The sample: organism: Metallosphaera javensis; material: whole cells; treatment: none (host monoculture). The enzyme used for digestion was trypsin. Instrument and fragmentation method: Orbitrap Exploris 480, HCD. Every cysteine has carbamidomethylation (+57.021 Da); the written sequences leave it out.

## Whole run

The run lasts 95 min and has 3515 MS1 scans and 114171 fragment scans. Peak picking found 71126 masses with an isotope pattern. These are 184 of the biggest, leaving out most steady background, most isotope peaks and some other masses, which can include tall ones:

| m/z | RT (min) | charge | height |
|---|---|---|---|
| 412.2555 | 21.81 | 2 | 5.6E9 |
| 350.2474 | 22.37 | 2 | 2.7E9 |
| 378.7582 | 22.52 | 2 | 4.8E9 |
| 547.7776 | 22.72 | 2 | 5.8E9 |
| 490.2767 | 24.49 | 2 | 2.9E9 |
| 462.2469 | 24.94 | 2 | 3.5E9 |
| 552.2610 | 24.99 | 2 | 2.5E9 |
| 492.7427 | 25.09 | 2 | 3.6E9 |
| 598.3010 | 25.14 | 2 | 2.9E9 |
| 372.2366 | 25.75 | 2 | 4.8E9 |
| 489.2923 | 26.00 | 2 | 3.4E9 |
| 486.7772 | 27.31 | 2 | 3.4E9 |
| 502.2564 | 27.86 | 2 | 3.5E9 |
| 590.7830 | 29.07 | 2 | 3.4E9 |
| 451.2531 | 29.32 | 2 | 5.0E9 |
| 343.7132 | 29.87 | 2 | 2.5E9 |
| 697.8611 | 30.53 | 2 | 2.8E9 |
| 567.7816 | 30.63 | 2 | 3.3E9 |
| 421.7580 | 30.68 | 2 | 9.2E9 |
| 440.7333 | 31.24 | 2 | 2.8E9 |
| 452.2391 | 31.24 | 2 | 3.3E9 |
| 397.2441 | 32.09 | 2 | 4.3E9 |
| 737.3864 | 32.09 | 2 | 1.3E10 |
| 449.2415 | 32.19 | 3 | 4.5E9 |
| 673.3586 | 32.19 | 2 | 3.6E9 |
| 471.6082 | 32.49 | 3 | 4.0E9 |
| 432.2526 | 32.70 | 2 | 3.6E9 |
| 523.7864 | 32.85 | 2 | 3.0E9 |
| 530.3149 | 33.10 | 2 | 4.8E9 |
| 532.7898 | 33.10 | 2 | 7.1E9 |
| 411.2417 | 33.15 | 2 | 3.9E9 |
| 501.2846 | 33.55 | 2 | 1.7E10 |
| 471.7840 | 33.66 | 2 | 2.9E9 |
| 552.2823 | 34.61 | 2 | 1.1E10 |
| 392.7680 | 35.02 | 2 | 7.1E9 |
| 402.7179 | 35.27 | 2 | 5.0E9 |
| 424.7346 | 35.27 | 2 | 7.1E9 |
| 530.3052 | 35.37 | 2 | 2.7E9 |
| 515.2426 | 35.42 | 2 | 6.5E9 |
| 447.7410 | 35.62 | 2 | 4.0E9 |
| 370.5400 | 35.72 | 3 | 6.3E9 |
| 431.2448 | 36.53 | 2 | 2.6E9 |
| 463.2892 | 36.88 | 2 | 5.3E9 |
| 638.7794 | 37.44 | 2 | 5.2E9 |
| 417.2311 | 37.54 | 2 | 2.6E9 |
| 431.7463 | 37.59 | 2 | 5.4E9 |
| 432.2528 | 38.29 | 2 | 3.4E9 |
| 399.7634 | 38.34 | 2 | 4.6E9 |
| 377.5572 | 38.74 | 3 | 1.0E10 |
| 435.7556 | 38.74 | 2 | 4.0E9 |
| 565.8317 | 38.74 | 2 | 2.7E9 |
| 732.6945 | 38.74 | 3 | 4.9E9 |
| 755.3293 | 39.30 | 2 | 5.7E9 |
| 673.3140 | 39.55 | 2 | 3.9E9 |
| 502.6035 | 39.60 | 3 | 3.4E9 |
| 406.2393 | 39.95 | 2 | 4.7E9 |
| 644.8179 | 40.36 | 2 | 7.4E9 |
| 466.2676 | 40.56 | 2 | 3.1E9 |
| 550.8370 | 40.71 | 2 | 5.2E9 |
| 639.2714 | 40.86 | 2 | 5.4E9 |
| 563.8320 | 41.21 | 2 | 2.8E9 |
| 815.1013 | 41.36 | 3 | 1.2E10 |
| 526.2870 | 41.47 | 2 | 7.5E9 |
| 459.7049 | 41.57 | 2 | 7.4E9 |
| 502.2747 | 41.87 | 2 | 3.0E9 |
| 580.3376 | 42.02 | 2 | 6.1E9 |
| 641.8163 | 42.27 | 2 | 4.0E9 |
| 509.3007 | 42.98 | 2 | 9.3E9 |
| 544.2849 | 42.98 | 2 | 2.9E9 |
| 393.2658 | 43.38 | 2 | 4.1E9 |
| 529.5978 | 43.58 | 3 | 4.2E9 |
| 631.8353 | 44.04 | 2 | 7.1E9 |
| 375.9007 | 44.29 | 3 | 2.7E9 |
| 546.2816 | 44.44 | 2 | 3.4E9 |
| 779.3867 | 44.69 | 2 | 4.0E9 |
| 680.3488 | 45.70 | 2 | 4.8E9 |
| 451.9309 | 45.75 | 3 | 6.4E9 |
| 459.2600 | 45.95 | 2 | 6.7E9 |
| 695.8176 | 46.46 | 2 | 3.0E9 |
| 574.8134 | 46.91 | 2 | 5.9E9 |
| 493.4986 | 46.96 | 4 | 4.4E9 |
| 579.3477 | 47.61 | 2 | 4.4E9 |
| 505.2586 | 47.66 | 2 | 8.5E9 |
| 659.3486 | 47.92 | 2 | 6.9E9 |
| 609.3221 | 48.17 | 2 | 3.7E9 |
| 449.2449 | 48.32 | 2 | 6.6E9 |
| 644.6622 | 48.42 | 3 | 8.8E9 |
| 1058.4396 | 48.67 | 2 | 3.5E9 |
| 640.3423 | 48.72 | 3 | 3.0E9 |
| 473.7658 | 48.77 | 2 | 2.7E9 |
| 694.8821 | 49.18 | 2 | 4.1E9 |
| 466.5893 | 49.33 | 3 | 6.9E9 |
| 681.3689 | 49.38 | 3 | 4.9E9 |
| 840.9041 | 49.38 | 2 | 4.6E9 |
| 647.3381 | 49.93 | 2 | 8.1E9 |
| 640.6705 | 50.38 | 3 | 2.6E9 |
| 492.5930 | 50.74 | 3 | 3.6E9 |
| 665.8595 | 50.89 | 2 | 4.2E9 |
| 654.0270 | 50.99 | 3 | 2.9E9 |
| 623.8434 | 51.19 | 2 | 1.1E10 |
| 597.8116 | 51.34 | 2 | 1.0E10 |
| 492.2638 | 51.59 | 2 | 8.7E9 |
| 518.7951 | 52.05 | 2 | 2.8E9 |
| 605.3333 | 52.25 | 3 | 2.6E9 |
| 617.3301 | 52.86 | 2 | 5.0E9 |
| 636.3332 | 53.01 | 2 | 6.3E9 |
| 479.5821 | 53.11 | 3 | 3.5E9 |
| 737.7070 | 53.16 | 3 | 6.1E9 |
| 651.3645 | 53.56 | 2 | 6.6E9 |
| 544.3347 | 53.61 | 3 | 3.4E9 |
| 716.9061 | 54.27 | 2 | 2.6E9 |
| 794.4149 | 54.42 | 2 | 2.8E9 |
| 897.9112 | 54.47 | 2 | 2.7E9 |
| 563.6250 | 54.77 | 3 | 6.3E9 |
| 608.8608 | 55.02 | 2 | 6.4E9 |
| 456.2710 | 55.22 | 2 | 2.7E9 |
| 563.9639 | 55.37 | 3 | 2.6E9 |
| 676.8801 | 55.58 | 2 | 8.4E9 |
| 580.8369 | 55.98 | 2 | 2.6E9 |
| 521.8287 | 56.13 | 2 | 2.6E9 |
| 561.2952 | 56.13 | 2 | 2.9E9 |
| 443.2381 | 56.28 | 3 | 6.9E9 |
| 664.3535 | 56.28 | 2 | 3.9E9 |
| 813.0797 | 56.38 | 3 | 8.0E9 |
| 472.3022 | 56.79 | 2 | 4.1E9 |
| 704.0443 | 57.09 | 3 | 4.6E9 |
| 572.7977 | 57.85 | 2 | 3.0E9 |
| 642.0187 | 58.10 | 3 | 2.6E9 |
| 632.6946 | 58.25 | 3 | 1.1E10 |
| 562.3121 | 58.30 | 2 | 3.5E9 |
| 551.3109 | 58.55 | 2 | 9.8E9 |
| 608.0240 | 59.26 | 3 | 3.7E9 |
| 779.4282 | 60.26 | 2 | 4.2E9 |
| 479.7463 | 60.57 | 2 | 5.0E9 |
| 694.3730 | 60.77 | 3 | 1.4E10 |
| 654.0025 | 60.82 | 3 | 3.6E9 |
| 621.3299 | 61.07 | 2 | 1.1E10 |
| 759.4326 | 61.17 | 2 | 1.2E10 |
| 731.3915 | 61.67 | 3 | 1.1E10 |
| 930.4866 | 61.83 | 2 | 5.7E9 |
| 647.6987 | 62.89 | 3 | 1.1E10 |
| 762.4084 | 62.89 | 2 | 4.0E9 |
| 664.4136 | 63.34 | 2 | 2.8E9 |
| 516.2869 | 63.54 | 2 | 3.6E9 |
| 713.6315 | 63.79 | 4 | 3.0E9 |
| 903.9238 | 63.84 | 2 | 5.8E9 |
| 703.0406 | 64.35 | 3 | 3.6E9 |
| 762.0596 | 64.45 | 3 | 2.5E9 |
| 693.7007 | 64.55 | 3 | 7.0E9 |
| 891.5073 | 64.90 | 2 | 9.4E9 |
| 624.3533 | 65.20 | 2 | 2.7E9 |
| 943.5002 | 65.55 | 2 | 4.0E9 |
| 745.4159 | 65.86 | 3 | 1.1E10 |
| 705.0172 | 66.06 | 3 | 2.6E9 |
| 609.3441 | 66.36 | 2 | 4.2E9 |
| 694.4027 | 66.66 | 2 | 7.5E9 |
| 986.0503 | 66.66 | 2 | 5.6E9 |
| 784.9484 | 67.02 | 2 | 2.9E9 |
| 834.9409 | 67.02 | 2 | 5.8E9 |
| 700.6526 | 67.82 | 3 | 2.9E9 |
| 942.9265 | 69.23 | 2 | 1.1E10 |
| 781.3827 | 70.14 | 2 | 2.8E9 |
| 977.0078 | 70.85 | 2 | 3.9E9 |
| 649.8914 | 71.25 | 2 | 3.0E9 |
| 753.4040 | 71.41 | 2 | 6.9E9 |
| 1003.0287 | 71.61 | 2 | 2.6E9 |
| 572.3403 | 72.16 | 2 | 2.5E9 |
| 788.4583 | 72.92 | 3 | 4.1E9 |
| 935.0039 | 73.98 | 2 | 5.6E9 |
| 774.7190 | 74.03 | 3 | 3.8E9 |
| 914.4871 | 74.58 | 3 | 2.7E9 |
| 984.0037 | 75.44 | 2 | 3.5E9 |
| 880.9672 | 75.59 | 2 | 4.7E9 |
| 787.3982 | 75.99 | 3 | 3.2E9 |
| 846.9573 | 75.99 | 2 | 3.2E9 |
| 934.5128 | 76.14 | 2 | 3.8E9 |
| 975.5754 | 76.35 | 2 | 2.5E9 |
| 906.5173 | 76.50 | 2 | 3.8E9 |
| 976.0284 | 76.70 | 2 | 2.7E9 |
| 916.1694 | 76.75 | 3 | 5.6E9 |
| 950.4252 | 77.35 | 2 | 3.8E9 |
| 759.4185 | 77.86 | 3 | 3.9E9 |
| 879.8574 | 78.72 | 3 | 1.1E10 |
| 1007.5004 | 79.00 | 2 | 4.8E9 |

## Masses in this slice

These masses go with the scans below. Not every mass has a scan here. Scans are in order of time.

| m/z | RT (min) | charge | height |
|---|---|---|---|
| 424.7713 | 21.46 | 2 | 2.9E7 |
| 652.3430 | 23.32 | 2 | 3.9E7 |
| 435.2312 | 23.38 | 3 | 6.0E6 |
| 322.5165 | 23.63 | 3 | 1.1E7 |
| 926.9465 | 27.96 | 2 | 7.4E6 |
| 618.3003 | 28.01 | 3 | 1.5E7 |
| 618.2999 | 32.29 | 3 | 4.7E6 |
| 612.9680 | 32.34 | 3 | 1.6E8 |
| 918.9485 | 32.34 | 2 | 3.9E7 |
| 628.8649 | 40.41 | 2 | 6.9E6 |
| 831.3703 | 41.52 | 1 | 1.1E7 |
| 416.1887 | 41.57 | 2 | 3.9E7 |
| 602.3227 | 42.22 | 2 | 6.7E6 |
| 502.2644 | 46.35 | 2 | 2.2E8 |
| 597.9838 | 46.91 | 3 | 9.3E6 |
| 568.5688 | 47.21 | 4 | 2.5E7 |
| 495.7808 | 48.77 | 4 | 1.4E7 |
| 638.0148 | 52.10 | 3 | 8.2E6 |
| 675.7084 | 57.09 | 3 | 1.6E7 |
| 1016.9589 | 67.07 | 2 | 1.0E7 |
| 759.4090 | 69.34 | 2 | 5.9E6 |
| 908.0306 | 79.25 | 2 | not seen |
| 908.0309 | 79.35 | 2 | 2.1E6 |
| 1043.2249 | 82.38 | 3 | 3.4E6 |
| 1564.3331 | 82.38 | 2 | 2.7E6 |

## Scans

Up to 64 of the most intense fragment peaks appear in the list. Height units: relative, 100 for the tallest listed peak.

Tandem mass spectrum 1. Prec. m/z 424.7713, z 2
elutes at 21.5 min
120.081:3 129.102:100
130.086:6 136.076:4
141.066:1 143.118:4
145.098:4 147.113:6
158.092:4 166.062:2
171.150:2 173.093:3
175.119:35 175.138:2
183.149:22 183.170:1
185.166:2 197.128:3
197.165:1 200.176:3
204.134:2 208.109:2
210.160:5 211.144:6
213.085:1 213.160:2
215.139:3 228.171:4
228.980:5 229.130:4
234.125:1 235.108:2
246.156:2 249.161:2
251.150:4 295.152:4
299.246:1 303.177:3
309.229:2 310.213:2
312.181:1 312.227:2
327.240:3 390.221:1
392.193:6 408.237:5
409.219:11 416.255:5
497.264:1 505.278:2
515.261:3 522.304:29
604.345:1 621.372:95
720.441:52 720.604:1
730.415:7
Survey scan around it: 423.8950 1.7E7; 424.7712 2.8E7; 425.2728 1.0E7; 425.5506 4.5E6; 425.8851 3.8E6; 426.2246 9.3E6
What each peak is: 621.37 [y5], 720.44 [y6], 175.12 [y1], 522.30 [y4], 409.22 [y3], 392.19 [y3-NH3], 211.14 [b2-NH3], 416.26 [precursor-NH3 2+], 210.16 [b2-H2O], 228.17 [b2], 158.09 [y1-NH3], 229.13 [y2-NH3], 136.08 [Y immonium], 200.18 [a2], 327.24 [b3], 246.16 [y2], 213.16 [internal-VL], 505.28 [y4-NH3], 235.11 [internal-YA], 185.17 [internal-VL-CO], 312.23 [internal-VVL], 309.23 [b3-H2O], 310.21 [b3-NH3], 299.25 [a3], 604.35 [y5-NH3]
Candidates: {"KVVLYAR": "99%"}

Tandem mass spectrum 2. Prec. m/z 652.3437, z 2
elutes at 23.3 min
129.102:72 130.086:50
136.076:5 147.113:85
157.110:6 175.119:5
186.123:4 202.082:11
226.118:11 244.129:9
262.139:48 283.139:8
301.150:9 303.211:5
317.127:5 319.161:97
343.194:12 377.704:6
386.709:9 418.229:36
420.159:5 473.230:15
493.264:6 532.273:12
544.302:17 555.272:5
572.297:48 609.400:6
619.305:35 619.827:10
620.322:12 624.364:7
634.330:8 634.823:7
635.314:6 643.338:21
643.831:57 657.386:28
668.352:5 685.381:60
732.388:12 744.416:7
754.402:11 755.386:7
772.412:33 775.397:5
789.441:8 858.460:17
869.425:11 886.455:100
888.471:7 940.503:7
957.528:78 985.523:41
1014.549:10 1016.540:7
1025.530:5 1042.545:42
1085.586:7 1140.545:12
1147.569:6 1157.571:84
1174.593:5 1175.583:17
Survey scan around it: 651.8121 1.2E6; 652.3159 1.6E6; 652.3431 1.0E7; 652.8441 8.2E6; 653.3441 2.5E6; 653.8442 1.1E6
What each peak is: 886.46 [b8], 319.16 [y3], 147.11 [y1], 1157.57 [b11], 957.53 [a9], 129.10 [y1-H2O], 685.38 [b6], 643.83 [precursor-NH3 2+], 130.09 [y1-NH3], 572.30 [b5], 262.14 [y2], 1042.55 [b10], 985.52 [b9], 418.23 [y4], 619.31 [y6], 772.41 [b7], 657.39 [a6], 643.34 [precursor-H2O 2+], 544.30 [a5], 858.46 [a8], 473.23 [b4], 1140.55 [b11-NH3], 732.39 [y7], 343.19 [b6 2+], 532.27 [y5], 754.40 [b7-H2O], 869.43 [b8-NH3], 202.08 [internal-SN], 1014.55 [a10], 244.13 [y2-H2O], 386.71 [b7 2+], 301.15 [y3-H2O], 1016.54 [y10], 755.39 [b7-NH3], 744.42 [a7], 377.70 [b7-H2O 2+], 493.26 [b9 2+], 1147.57 [y11], 668.35 [b6-NH3], 317.13 [internal-MGQ], 555.27 [b5-NH3]
Candidates: {"RMGQVISNVGDK": "99%"}

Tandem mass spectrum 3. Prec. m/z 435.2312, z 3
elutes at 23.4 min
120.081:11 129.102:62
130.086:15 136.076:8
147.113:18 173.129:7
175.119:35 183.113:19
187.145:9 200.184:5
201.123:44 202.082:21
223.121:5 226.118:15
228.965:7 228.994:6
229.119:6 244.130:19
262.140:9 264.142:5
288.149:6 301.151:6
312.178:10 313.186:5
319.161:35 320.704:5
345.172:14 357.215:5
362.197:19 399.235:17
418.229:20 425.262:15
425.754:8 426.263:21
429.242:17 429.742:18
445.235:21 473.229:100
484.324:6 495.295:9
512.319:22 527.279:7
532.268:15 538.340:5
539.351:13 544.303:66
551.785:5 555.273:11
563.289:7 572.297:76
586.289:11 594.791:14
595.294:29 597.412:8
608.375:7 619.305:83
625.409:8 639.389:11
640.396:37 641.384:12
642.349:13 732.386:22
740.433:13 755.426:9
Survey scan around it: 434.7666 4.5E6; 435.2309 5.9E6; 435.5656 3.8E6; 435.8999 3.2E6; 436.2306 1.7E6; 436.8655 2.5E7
The same neutral mass as scan 2, in a different charge state and at about the same time. The peaks in common include scan 2's b5, y1, y2, y3, y4, y5, y6 and y7.
What each peak is: 473.23 [b4], 619.31 [y6], 572.30 [b5], 544.30 [a5], 129.10 [y1-H2O], 319.16 [y3], 732.39 [y7], 445.24 [a4], 418.23 [y4], 244.13 [y2-H2O], 147.11 [y1], 130.09 [y1-NH3], 532.27 [y5], 345.17 [b3], 555.27 [b5-NH3], 262.14 [y2], 288.15 [b2], 301.15 [y3-H2O]
Candidates: {"RMGQVISNVGDK": "99%"}

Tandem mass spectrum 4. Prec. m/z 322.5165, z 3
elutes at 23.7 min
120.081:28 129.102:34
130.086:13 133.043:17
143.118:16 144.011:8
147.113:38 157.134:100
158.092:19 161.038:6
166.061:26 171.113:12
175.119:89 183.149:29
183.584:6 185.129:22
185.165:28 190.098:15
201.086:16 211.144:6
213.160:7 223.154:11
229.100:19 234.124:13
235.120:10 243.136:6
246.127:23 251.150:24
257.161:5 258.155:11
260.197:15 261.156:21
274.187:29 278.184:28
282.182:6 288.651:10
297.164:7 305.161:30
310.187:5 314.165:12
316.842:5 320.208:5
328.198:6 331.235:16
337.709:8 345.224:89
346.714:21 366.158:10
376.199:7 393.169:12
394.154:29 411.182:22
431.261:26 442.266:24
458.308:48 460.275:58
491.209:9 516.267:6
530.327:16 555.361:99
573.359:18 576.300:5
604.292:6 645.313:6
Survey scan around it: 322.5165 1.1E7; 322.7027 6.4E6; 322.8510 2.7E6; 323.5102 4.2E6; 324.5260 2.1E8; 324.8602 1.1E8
What each peak is: 555.36 [y5], 345.22 [y3], 175.12 [y1], 458.31 [y4], 274.19 [y2], 278.18 [y5 2+], 246.13 [a2], 411.18 [b3], 346.71 [y6 2+], 158.09 [y1-NH3], 133.04 [a1], 393.17 [b3-H2O], 282.18 [internal-PLA], 328.20 [y3-NH3], 257.16 [y2-NH3], 316.84 [precursor-NH3 3+]
Candidates: {"CIHPLAVR": "99%"}

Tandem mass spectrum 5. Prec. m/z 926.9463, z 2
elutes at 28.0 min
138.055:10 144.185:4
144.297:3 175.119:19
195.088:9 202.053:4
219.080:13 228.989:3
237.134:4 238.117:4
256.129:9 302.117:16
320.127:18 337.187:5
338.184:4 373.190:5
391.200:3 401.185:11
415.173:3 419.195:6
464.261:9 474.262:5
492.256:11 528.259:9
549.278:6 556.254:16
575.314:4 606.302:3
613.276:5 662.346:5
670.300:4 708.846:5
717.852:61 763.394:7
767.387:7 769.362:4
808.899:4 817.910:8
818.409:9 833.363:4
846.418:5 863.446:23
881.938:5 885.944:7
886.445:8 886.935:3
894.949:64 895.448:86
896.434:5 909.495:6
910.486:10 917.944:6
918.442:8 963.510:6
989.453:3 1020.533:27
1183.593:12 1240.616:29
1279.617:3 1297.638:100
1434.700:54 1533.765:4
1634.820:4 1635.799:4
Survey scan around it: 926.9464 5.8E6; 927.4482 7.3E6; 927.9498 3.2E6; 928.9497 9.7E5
What each peak is: 1297.64 [y13], 895.45 [precursor-CH4SO 2+ 13C], 894.95 [precursor-CH4SO 2+], 717.85 [y14 2+], 1434.70 [y14], 1240.62 [y12], 1020.53 [y10], 175.12 [y1], 320.13 [b3], 556.25 [b5], 302.12 [b3-H2O], 219.08 [b2], 1183.59 [y11], 492.26 [b5-CH4SO], 401.19 [b4-H2O], 195.09 [internal-HG], 818.41 [y16 2+ 13C], 528.26 [a5], 256.13 [b3-CH4SO], 918.44 [precursor-H2O 2+ 13C], 817.91 [y16 2+], 763.39 [y7], 767.39 [y15 2+], 917.94 [precursor-H2O 2+], 963.51 [y9], 419.20 [b4], 549.28 [b6-CH4SO], 662.35 [y6], 474.26 [y4], 613.28 [b6], 708.85 [y14-H2O 2+], 338.18 [internal-TVH], 833.36 [b8], 237.13 [internal-VH], 769.36 [b8-CH4SO], 575.31 [y5], 1634.82 [y16], 1533.77 [y15], 670.30 [b7], 808.90 [y16-H2O 2+], 391.20 [a4], 415.17 [internal-HGGY], 1279.62 [y13-H2O], 606.30 [b7-CH4SO], 989.45 [b10]
Candidates: {"AM(+15.99)TVHGGYGVTTSTGLER": "99%"}

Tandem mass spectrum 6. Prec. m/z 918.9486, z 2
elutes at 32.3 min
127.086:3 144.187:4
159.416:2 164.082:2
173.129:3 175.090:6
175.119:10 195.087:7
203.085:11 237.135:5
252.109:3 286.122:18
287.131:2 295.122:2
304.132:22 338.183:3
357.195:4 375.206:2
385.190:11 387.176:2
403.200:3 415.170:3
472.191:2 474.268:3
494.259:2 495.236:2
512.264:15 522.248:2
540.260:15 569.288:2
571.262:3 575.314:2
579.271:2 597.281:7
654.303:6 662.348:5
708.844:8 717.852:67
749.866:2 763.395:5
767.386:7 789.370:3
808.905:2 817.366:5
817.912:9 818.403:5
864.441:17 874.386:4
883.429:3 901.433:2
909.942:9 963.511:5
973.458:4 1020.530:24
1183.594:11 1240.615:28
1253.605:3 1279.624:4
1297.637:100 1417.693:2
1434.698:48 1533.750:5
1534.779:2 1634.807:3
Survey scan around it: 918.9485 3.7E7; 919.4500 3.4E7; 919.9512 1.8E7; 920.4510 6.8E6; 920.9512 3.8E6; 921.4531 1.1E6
Against scan 5, this peptide measures about 16.00 Da lighter. Shared peaks include scan 5's y10, y11, y12, y13, y14, y14 2+, y16 and y16 2+. Shifted by that mass: that scan's b2 to 203.09, b3 to 304.13, b4 to 403.20, b5 to 540.26, b6 to 597.28.
What each peak is: 1297.64 [y13], 717.85 [y14 2+], 1434.70 [y14], 1240.62 [y12], 1020.53 [y10], 304.13 [b3], 286.12 [b3-H2O], 864.44 [y8], 512.26 [a5], 540.26 [b5], 1183.59 [y11], 385.19 [b4-H2O], 203.09 [b2], 175.12 [y1], 817.91 [y16 2+], 909.94 [precursor-H2O 2+], 708.84 [y14-H2O 2+], 195.09 [internal-HG], 597.28 [b6], 175.09 [a2], 654.30 [b7], 817.37 [b8], 763.40 [y7], 963.51 [y9], 662.35 [y6], 237.14 [internal-VH], 973.46 [b10], 1279.62 [y13-H2O], 874.39 [b9], 403.20 [b4], 474.27 [y4], 789.37 [a8], 415.17 [internal-HGGY], 338.18 [internal-TVH], 883.43 [y17 2+], 252.11 [internal-HGG], 1634.81 [y16], 569.29 [a6], 522.25 [b5-H2O], 375.21 [a4], 579.27 [b6-H2O], 287.13 [y2-NH3], 808.91 [y16-H2O 2+], 575.31 [y5]
Candidates: {"AMTVHGGYGVTTSTGLER": "99%"}

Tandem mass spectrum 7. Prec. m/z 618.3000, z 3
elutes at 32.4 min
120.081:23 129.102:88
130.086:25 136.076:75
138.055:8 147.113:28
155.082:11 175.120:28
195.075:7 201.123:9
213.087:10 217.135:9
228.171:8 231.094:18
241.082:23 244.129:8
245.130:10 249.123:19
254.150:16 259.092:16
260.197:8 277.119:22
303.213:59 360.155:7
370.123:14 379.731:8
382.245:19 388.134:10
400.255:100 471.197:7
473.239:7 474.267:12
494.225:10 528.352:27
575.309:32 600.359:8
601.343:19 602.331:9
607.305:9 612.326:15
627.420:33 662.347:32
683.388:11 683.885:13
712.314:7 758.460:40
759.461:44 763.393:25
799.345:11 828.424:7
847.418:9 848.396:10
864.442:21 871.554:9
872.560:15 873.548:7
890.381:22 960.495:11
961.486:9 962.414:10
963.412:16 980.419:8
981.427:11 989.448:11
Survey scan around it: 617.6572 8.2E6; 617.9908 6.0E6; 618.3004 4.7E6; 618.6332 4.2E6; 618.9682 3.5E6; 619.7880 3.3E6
The same neutral mass as scan 5, at another charge, but 4 min later. Recurring here: scan 5's b10, y1, y4, y5, y6 and y7.
What each peak is: 136.08 [Y immonium], 575.31 [y5], 662.35 [y6], 175.12 [y1], 763.39 [y7], 890.38 [b9], 864.44 [y8], 474.27 [y4], 989.45 [b10], 155.08 [b2-CH4SO], 847.42 [y8-NH3]
Candidates: {"AM(+15.99)TVHGGYGVTTSTGLER": "90%"}

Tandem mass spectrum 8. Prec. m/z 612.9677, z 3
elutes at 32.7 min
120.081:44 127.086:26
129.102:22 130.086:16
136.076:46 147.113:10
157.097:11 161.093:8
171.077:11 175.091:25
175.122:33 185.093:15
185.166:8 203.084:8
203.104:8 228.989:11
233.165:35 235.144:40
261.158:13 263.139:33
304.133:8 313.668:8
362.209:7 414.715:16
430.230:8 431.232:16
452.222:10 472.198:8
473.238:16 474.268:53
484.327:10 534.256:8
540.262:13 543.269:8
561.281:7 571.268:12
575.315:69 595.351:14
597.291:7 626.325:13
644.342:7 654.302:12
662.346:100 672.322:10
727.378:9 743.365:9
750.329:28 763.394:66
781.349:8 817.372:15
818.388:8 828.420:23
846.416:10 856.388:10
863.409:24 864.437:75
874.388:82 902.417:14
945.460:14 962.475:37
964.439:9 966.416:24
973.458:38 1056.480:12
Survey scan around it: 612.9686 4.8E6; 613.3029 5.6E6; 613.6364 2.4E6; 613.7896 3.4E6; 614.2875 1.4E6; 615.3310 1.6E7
The same neutral mass as scan 6, at another charge and at about the same time. The peaks in common include scan 6's b9, b10, y1, y4, y5, y6, y7 and y8.
What each peak is: 662.35 [y6], 874.39 [b9], 864.44 [y8], 575.32 [y5], 763.39 [y7], 474.27 [y4], 136.08 [Y immonium], 973.46 [b10], 175.12 [y1], 175.09 [a2], 129.10 [internal-GV-CO], 817.37 [b8], 185.09 [internal-TT-H2O], 945.46 [a10], 540.26 [b5], 654.30 [b7], 1056.48 [b11-H2O], 157.10 [internal-GV], 856.39 [b9-H2O], 304.13 [b3], 203.10 [internal-TT], 203.08 [b2], 644.34 [y6-H2O]
Candidates: {"AMTVHGGYGVTTSTGLER": "99%"}

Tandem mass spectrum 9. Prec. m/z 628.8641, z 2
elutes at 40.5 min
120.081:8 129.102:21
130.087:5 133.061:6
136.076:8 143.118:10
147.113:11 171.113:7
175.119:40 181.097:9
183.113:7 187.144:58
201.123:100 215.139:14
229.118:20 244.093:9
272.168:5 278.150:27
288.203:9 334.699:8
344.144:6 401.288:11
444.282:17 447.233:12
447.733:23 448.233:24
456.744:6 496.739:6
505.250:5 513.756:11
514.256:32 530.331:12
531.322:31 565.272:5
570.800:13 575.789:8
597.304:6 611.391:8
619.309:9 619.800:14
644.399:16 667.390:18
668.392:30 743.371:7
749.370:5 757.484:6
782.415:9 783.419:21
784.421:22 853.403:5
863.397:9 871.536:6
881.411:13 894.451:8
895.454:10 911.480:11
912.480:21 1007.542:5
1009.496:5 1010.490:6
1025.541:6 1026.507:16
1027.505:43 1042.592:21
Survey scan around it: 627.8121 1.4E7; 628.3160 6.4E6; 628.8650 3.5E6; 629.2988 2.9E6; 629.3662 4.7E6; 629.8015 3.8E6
What each peak is: 187.14 [a2], 1042.59 [y10], 129.10 [y1-H2O], 444.28 [y4], 644.40 [y6], 215.14 [b2], 147.11 [y1], 757.48 [y7], 130.09 [y1-NH3]
Candidates: {"TLGNNLISPTVK": "98%"}

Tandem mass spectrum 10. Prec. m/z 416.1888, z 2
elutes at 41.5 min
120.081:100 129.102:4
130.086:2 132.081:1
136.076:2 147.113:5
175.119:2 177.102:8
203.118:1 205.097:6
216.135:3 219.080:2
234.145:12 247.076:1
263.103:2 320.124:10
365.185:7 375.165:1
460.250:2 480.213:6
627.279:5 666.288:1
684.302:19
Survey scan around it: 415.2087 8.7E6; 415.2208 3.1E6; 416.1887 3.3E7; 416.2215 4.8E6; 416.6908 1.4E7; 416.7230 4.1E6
What each peak is: 120.08 [F immonium], 684.30 [y6], 234.15 [y2], 320.12 [internal-GFD], 177.10 [a2], 365.19 [y3], 205.10 [b2], 480.21 [y4], 627.28 [y5], 147.11 [y1], 129.10 [y1-H2O], 216.14 [y2-H2O], 263.10 [internal-FD], 130.09 [y1-NH3], 219.08 [internal-MS], 666.29 [y6-H2O], 247.08 [internal-DM]
Candidates: {"FGFDMSK": "99%"}

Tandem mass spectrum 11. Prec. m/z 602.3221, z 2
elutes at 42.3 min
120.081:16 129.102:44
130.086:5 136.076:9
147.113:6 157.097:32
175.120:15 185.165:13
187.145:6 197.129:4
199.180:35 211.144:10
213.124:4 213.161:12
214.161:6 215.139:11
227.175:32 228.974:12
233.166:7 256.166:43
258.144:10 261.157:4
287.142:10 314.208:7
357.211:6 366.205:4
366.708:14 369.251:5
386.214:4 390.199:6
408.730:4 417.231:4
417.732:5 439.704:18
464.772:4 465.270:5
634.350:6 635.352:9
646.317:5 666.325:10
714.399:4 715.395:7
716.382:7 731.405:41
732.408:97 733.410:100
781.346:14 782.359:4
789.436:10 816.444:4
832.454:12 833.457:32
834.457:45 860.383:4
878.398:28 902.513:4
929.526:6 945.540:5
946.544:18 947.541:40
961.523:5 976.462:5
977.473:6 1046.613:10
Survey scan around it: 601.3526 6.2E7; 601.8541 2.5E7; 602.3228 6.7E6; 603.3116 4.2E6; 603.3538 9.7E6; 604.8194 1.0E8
What each peak is: 129.10 [y1-H2O], 199.18 [a2], 227.18 [b2], 878.40 [y10], 439.70 [y10 2+], 120.08 [F immonium], 781.35 [y9], 666.33 [y8], 147.11 [y1], 977.47 [y11], 130.09 [y1-NH3], 261.16 [y3], 860.38 [y10-H2O]
Candidates: {"IIVPDSGGGFGGK": "99%"}

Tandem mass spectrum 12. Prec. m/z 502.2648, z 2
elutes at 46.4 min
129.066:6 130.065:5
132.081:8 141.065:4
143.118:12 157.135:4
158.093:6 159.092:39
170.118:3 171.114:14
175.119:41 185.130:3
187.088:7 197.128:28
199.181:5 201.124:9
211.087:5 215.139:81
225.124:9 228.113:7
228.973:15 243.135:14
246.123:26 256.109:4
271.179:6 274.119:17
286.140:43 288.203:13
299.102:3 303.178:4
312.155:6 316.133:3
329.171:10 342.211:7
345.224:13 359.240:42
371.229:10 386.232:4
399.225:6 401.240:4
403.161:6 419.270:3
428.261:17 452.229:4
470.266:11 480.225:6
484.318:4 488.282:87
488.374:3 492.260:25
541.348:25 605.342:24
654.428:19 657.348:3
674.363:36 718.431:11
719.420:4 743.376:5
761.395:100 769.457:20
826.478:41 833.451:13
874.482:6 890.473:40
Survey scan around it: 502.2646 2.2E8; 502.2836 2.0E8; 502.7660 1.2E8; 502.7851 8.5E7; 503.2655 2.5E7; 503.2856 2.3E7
What each peak is: no ion series assigned
Candidates: no peptide assigned

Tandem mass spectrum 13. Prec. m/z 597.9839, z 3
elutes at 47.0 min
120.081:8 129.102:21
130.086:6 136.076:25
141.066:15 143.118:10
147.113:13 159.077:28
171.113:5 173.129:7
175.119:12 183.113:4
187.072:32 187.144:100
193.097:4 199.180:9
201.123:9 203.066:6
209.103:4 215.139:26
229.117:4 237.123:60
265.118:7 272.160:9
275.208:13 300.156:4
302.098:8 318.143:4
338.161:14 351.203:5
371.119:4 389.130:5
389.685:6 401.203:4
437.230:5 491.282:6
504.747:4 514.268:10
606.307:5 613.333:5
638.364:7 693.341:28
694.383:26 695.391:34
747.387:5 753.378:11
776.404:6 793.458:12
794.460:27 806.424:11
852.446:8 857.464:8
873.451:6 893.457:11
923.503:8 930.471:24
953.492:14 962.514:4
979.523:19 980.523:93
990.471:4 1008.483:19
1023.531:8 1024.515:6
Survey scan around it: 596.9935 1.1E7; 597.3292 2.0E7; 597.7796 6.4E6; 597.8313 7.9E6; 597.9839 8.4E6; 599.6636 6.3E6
What each peak is: 136.08 [Y immonium], 129.10 [y1-H2O], 147.11 [y1], 199.18 [a2], 1023.53 [y8], 130.09 [y1-NH3], 747.39 [y6]
Candidates: {"ILEDQGIYLDDEKLK": "60%"}
Probably mixed in: TLGEVGYLSVR [z=2] - 175.12 [y1], 215.14 [b2], 272.16 [b3], 401.20 [b4], 793.46 [y7], 979.52 [y9]

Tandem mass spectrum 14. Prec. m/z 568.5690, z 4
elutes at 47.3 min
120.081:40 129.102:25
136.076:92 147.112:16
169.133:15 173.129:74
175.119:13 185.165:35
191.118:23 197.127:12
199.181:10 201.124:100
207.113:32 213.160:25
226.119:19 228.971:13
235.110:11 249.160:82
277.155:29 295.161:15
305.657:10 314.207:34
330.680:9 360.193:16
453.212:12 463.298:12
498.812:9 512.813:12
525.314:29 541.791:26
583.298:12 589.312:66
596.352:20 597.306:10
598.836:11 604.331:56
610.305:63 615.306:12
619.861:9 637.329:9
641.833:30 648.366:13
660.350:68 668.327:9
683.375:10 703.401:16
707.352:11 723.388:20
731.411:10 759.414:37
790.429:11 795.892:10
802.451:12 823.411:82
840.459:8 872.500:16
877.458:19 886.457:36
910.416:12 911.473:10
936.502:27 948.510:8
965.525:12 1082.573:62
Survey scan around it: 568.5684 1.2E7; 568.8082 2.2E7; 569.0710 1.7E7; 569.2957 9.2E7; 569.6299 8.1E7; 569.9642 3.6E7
What each peak is: 604.33 [y6], 129.10 [y1-H2O], 877.46 [y9], 147.11 [y1], 703.40 [y7], 648.37 [b12 2+], 512.81 [b9 2+], 790.43 [y8], 619.86 [b11 2+]
Candidates: {"IRDKVDLIAVDGVSSVGAETVK": "90%"}
Probably mixed in: YISLM(+15.99)PVYLPHSGGR [z=3] - 175.12 [y1], 277.16 [b2], 610.31 [y6], 723.39 [y7], 886.46 [y8], 1082.57 [y10]

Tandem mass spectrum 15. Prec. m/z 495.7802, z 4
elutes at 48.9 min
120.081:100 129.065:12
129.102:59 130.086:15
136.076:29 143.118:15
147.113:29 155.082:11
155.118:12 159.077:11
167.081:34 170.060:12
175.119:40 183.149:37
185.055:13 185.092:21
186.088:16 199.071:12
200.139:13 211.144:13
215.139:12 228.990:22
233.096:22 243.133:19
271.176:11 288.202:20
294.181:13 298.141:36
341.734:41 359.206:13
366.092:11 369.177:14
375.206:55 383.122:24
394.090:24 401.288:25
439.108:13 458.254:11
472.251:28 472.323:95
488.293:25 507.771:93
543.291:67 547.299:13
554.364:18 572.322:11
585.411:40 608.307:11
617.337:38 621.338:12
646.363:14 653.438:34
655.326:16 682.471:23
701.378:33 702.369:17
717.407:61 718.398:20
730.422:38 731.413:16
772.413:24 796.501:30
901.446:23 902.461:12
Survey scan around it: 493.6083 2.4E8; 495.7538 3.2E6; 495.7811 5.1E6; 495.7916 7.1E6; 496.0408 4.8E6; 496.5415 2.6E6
What each peak is: 120.08 [F immonium], 175.12 [y1], 653.44 [b7], 701.38 [y5], 772.41 [y6], 901.45 [y7], 288.20 [y2], 554.36 [b6], 655.33 [y12-H2O 2+], 186.09 [internal-GAG], 211.14 [b2-NH3], 271.18 [y2-NH3], 572.32 [y4]
Candidates: {"KVGVLGVIGAGQEAEFHIR": "90%"}

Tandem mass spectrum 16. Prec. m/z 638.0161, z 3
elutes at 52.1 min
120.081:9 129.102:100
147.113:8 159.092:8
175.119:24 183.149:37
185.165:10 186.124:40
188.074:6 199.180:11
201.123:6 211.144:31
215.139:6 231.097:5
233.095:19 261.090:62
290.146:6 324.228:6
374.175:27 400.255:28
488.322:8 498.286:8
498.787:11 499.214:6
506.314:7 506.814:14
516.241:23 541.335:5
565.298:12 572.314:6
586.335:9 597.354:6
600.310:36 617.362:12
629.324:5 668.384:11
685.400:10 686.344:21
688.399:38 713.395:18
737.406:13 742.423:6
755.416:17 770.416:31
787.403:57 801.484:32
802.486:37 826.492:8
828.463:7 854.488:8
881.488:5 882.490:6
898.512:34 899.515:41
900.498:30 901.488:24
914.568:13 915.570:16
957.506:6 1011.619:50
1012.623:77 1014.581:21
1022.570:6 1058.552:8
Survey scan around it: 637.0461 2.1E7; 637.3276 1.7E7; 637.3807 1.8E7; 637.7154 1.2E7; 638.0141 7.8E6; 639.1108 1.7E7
What each peak is: 129.10 [y1-H2O], 400.26 [y4], 755.42 [b8], 737.41 [b8-H2O], 668.38 [b7], 586.34 [y5], 147.11 [y1], 854.49 [b9], 1058.55 [y9], 159.09 [W immonium], 826.49 [a9], 828.46 [y7], 957.51 [y8]
Candidates: {"RNIVGGASVTEELWPGVK": "90%"}

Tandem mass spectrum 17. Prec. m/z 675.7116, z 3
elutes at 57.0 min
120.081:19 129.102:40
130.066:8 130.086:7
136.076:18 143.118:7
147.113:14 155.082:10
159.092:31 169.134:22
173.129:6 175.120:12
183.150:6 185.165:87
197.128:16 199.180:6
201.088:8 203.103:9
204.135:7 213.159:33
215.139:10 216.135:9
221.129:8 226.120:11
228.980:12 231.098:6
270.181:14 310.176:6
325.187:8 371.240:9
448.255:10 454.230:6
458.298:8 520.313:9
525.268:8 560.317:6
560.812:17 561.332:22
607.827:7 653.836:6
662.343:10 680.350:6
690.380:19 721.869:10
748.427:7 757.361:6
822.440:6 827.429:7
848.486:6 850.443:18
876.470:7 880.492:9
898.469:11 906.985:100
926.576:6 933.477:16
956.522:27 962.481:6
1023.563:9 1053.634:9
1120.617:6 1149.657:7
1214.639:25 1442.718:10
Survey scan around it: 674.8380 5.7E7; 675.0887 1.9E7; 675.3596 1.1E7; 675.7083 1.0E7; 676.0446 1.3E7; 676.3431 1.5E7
What each peak is: 906.99 [y16 2+], 185.17 [a2], 213.16 [b2], 159.09 [W immonium], 956.52 [y17 2+], 561.33 [y5], 690.38 [y6], 850.44 [y15 2+], 933.48 [y8], 197.13 [internal-IT-H2O], 175.12 [y1], 898.47 [y16-NH3 2+], 721.87 [y13 2+], 1442.72 [y13], 448.26 [y4], 215.14 [internal-IT], 371.24 [internal-ITR], 1149.66 [b11], 876.47 [y7]
Candidates: {"IVITRPPLSDGWELTATR": "99%"}

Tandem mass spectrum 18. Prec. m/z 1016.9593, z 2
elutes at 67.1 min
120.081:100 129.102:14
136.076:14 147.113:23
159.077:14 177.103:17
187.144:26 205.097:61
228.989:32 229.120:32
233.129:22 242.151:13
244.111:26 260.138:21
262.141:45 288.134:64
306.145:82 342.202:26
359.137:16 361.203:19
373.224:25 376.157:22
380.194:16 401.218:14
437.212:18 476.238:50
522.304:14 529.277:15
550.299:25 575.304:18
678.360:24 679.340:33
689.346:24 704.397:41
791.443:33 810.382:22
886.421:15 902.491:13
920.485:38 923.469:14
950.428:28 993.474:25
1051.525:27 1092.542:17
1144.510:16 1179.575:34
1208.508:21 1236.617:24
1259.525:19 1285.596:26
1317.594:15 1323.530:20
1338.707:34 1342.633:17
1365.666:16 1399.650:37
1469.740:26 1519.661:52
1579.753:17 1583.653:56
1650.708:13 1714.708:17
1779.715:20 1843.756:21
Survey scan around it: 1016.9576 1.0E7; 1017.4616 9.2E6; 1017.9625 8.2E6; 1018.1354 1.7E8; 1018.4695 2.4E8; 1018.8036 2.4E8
What each peak is: 120.08 [F immonium], 704.40 [y6], 1399.65 [y12], 1179.58 [y10], 244.11 [b2], 993.47 [y8], 147.11 [y1], 1092.54 [y9], 1342.63 [y11], 359.14 [b3], 129.10 [y1-H2O], 136.08 [Y immonium]
Candidates: {"GWDQFGYSVCEPE(+14.02)FAVK": "85%"}

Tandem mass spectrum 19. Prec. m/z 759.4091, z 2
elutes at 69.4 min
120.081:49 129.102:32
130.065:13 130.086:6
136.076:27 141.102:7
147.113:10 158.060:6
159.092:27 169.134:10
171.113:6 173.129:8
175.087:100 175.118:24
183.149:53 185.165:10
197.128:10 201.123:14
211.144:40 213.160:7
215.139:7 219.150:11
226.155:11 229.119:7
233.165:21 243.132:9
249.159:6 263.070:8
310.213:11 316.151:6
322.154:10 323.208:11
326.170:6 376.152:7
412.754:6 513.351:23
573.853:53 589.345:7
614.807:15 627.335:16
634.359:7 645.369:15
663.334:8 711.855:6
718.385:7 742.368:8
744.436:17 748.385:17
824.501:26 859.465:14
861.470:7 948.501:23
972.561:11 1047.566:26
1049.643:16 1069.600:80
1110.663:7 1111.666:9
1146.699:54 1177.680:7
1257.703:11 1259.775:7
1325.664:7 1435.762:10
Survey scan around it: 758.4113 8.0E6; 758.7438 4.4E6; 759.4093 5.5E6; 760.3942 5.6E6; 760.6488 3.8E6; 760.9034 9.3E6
What each peak is: no ion series assigned
Candidates: unknown

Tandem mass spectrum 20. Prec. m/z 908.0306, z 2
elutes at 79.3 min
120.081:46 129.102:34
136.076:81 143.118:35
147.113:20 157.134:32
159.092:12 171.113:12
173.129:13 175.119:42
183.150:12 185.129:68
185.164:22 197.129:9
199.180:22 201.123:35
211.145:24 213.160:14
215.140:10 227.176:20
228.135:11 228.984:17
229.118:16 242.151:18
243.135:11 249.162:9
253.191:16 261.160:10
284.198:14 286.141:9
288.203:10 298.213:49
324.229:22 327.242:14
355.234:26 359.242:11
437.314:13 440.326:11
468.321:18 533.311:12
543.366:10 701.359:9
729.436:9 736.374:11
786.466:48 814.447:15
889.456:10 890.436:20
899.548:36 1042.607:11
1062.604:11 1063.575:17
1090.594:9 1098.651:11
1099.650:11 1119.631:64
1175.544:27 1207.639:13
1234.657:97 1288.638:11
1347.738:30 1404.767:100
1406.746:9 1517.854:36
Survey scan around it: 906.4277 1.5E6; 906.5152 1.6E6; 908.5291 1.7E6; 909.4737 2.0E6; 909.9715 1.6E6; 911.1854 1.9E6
What each peak is: 1404.77 [y13], 1234.66 [y11], 136.08 [Y immonium], 185.13 [b2], 1119.63 [y10], 298.21 [b3], 786.47 [y7], 175.12 [y1], 899.55 [y8], 1517.85 [y14], 143.12 [internal-LG-CO], 201.12 [internal-ID-CO], 157.13 [a2], 1347.74 [y12], 199.18 [internal-LI-CO], 227.18 [internal-LI], 468.32 [b5], 229.12 [internal-ID], 284.20 [internal-ILG], 159.09 [W immonium], 171.11 [internal-LG], 440.33 [a5], 1062.60 [y9], 359.24 [y3], 288.20 [y2], 543.37 [y5], 729.44 [y6], 286.14 [internal-GID]
Candidates: {"ALILGIDGYIGWALALR": "99%"}

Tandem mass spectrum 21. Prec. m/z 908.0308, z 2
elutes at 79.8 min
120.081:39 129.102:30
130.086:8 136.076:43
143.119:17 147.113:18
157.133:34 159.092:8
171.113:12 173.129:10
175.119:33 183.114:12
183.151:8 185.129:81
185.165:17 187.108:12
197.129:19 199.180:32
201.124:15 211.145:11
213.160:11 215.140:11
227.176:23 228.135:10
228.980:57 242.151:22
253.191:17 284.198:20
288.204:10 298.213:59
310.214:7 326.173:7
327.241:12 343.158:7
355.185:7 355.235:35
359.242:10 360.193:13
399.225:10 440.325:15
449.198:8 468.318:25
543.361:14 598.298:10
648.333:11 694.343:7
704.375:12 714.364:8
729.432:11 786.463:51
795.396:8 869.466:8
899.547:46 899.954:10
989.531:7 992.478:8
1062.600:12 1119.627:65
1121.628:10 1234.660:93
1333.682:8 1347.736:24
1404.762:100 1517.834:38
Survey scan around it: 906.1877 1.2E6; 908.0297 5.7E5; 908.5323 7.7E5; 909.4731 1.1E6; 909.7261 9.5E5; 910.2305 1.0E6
Same precursor as scan 20. Shared peaks include that scan's y7, y8, y9, y10, y11, y12, y13 and y14.
What each peak is: 1404.76 [y13], 1234.66 [y11], 185.13 [b2], 1119.63 [y10], 298.21 [b3], 786.46 [y7], 899.55 [y8], 136.08 [Y immonium], 1517.83 [y14], 157.13 [a2], 175.12 [y1], 199.18 [internal-LI-CO], 468.32 [b5], 1347.74 [y12], 227.18 [internal-LI], 284.20 [internal-ILG], 143.12 [internal-LG-CO], 440.33 [a5], 543.36 [y5], 1062.60 [y9], 171.11 [internal-LG], 729.43 [y6], 399.23 [internal-LGID], 288.20 [y2], 359.24 [y3], 159.09 [W immonium], 343.16 [internal-GIDG]
Candidates: {"ALILGIDGYIGWALALR": "99%"}

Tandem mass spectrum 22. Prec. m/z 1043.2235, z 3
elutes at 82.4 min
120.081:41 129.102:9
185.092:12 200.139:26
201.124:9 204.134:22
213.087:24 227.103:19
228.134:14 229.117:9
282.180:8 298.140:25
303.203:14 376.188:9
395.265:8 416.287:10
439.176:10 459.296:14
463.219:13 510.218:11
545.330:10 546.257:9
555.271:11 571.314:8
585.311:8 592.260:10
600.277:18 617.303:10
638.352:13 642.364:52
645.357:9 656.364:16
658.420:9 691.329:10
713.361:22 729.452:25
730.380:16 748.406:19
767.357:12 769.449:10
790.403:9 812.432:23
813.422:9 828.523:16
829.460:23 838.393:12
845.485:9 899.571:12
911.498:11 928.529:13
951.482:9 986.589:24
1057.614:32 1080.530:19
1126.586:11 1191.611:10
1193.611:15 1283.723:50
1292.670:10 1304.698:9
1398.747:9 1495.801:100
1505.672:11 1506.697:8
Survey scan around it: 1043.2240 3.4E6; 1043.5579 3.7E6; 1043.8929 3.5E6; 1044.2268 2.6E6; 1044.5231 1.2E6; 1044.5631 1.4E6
What each peak is: 1495.80 [y15], 642.36 [y13 2+], 1283.72 [y13], 120.08 [F immonium], 200.14 [a2], 298.14 [internal-PEA], 729.45 [y7], 213.09 [internal-PD], 986.59 [y10], 829.46 [b8], 812.43 [b8-NH3], 204.13 [y2], 713.36 [b7-NH3], 227.10 [internal-PE], 748.41 [y15 2+], 600.28 [b6-NH3], 828.52 [y8], 303.20 [y3], 228.13 [b2], 463.22 [internal-VESF], 928.53 [b9], 185.09 [internal-PD-CO], 911.50 [b9-NH3], 1126.59 [b11-H2O], 510.22 [internal-PDPEA], 416.29 [y4], 617.30 [b6], 545.33 [y5], 229.12 [internal-VE], 201.12 [internal-VE-CO], 376.19 [internal-FLD], 658.42 [y6], 129.10 [y1-H2O], 1398.75 [y14]
Candidates: {"NIGNFAIVVESFLDIPDPEASAVALEIVGK": "99%"}

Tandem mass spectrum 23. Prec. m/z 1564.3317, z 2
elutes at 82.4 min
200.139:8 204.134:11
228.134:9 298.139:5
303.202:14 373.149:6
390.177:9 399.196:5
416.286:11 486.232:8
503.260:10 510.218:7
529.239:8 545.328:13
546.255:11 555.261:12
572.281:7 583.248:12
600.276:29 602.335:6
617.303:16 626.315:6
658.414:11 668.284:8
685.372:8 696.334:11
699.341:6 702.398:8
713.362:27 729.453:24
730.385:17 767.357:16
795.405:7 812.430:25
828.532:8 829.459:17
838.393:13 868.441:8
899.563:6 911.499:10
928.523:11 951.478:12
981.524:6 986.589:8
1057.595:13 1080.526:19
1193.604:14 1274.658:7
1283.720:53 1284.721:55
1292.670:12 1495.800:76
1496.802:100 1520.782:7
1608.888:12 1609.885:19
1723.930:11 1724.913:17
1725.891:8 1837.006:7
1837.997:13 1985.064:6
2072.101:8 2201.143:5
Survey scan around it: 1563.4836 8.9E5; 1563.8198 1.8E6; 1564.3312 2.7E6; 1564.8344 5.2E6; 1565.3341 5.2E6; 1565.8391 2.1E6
Same neutral mass as scan 22, at another charge and at about the same time. The peaks in common include scan 22's y3, y4, y5, y6, y7, y10, y13 and y15.
What each peak is: 1496.80 [y15 13C], 1495.80 [y15], 1284.72 [y13 13C], 1283.72 [y13], 600.28 [b6-NH3], 713.36 [b7-NH3], 812.43 [b8-NH3], 729.45 [y7], 1609.89 [y16 13C], 829.46 [b8], 730.39 [b7], 617.30 [b6], 303.20 [y3], 1838.00 [y18 13C], 545.33 [y5], 1608.89 [y16], 416.29 [y4], 1723.93 [y17], 658.41 [y6], 928.52 [b9], 204.13 [y2], 911.50 [b9-NH3], 390.18 [internal-GNFA], 228.13 [b2], 986.59 [y10], 702.40 [a7], 200.14 [a2], 529.24 [b5-NH3], 510.22 [internal-PDPEA], 1837.01 [y18], 1274.66 [b12-NH3], 899.56 [y9], 298.14 [internal-PEA], 399.20 [b4]
Candidates: {"NIGNFAIVVESFLDIPDPEASAVALEIVGK": "99%"}

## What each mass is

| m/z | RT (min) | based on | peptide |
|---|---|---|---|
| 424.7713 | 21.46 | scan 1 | KVVLYAR |
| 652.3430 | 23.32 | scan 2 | RMGQVISNVGDK |
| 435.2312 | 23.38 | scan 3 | RMGQVISNVGDK |
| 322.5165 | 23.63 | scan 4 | CIHPLAVR |
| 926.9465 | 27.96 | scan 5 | AM(+15.99)TVHGGYGVTTSTGLER |
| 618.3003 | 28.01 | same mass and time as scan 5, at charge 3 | AM(+15.99)TVHGGYGVTTSTGLER |
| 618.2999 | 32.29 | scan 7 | AM(+15.99)TVHGGYGVTTSTGLER |
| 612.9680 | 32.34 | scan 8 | AMTVHGGYGVTTSTGLER |
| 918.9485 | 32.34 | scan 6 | AMTVHGGYGVTTSTGLER |
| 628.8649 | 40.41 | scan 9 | TLGNNLISPTVK |
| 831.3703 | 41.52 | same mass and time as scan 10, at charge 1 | FGFDMSK |
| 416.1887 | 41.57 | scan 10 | FGFDMSK |
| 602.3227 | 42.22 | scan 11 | IIVPDSGGGFGGK |
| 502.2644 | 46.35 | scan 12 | unknown |
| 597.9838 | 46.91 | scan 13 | ILEDQGIYLDDEKLK (uncertain) |
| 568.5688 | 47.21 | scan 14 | IRDKVDLIAVDGVSSVGAETVK |
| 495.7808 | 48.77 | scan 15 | KVGVLGVIGAGQEAEFHIR |
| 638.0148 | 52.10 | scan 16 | RNIVGGASVTEELWPGVK |
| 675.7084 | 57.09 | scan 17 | IVITRPPLSDGWELTATR |
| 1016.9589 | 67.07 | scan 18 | GWDQFGYSVCEPE(+14.02)FAVK |
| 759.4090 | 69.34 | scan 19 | unknown |
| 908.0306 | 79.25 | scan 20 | ALILGIDGYIGWALALR |
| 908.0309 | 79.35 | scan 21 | ALILGIDGYIGWALALR |
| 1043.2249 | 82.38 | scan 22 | NIGNFAIVVESFLDIPDPEASAVALEIVGK |
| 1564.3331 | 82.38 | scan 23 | NIGNFAIVVESFLDIPDPEASAVALEIVGK |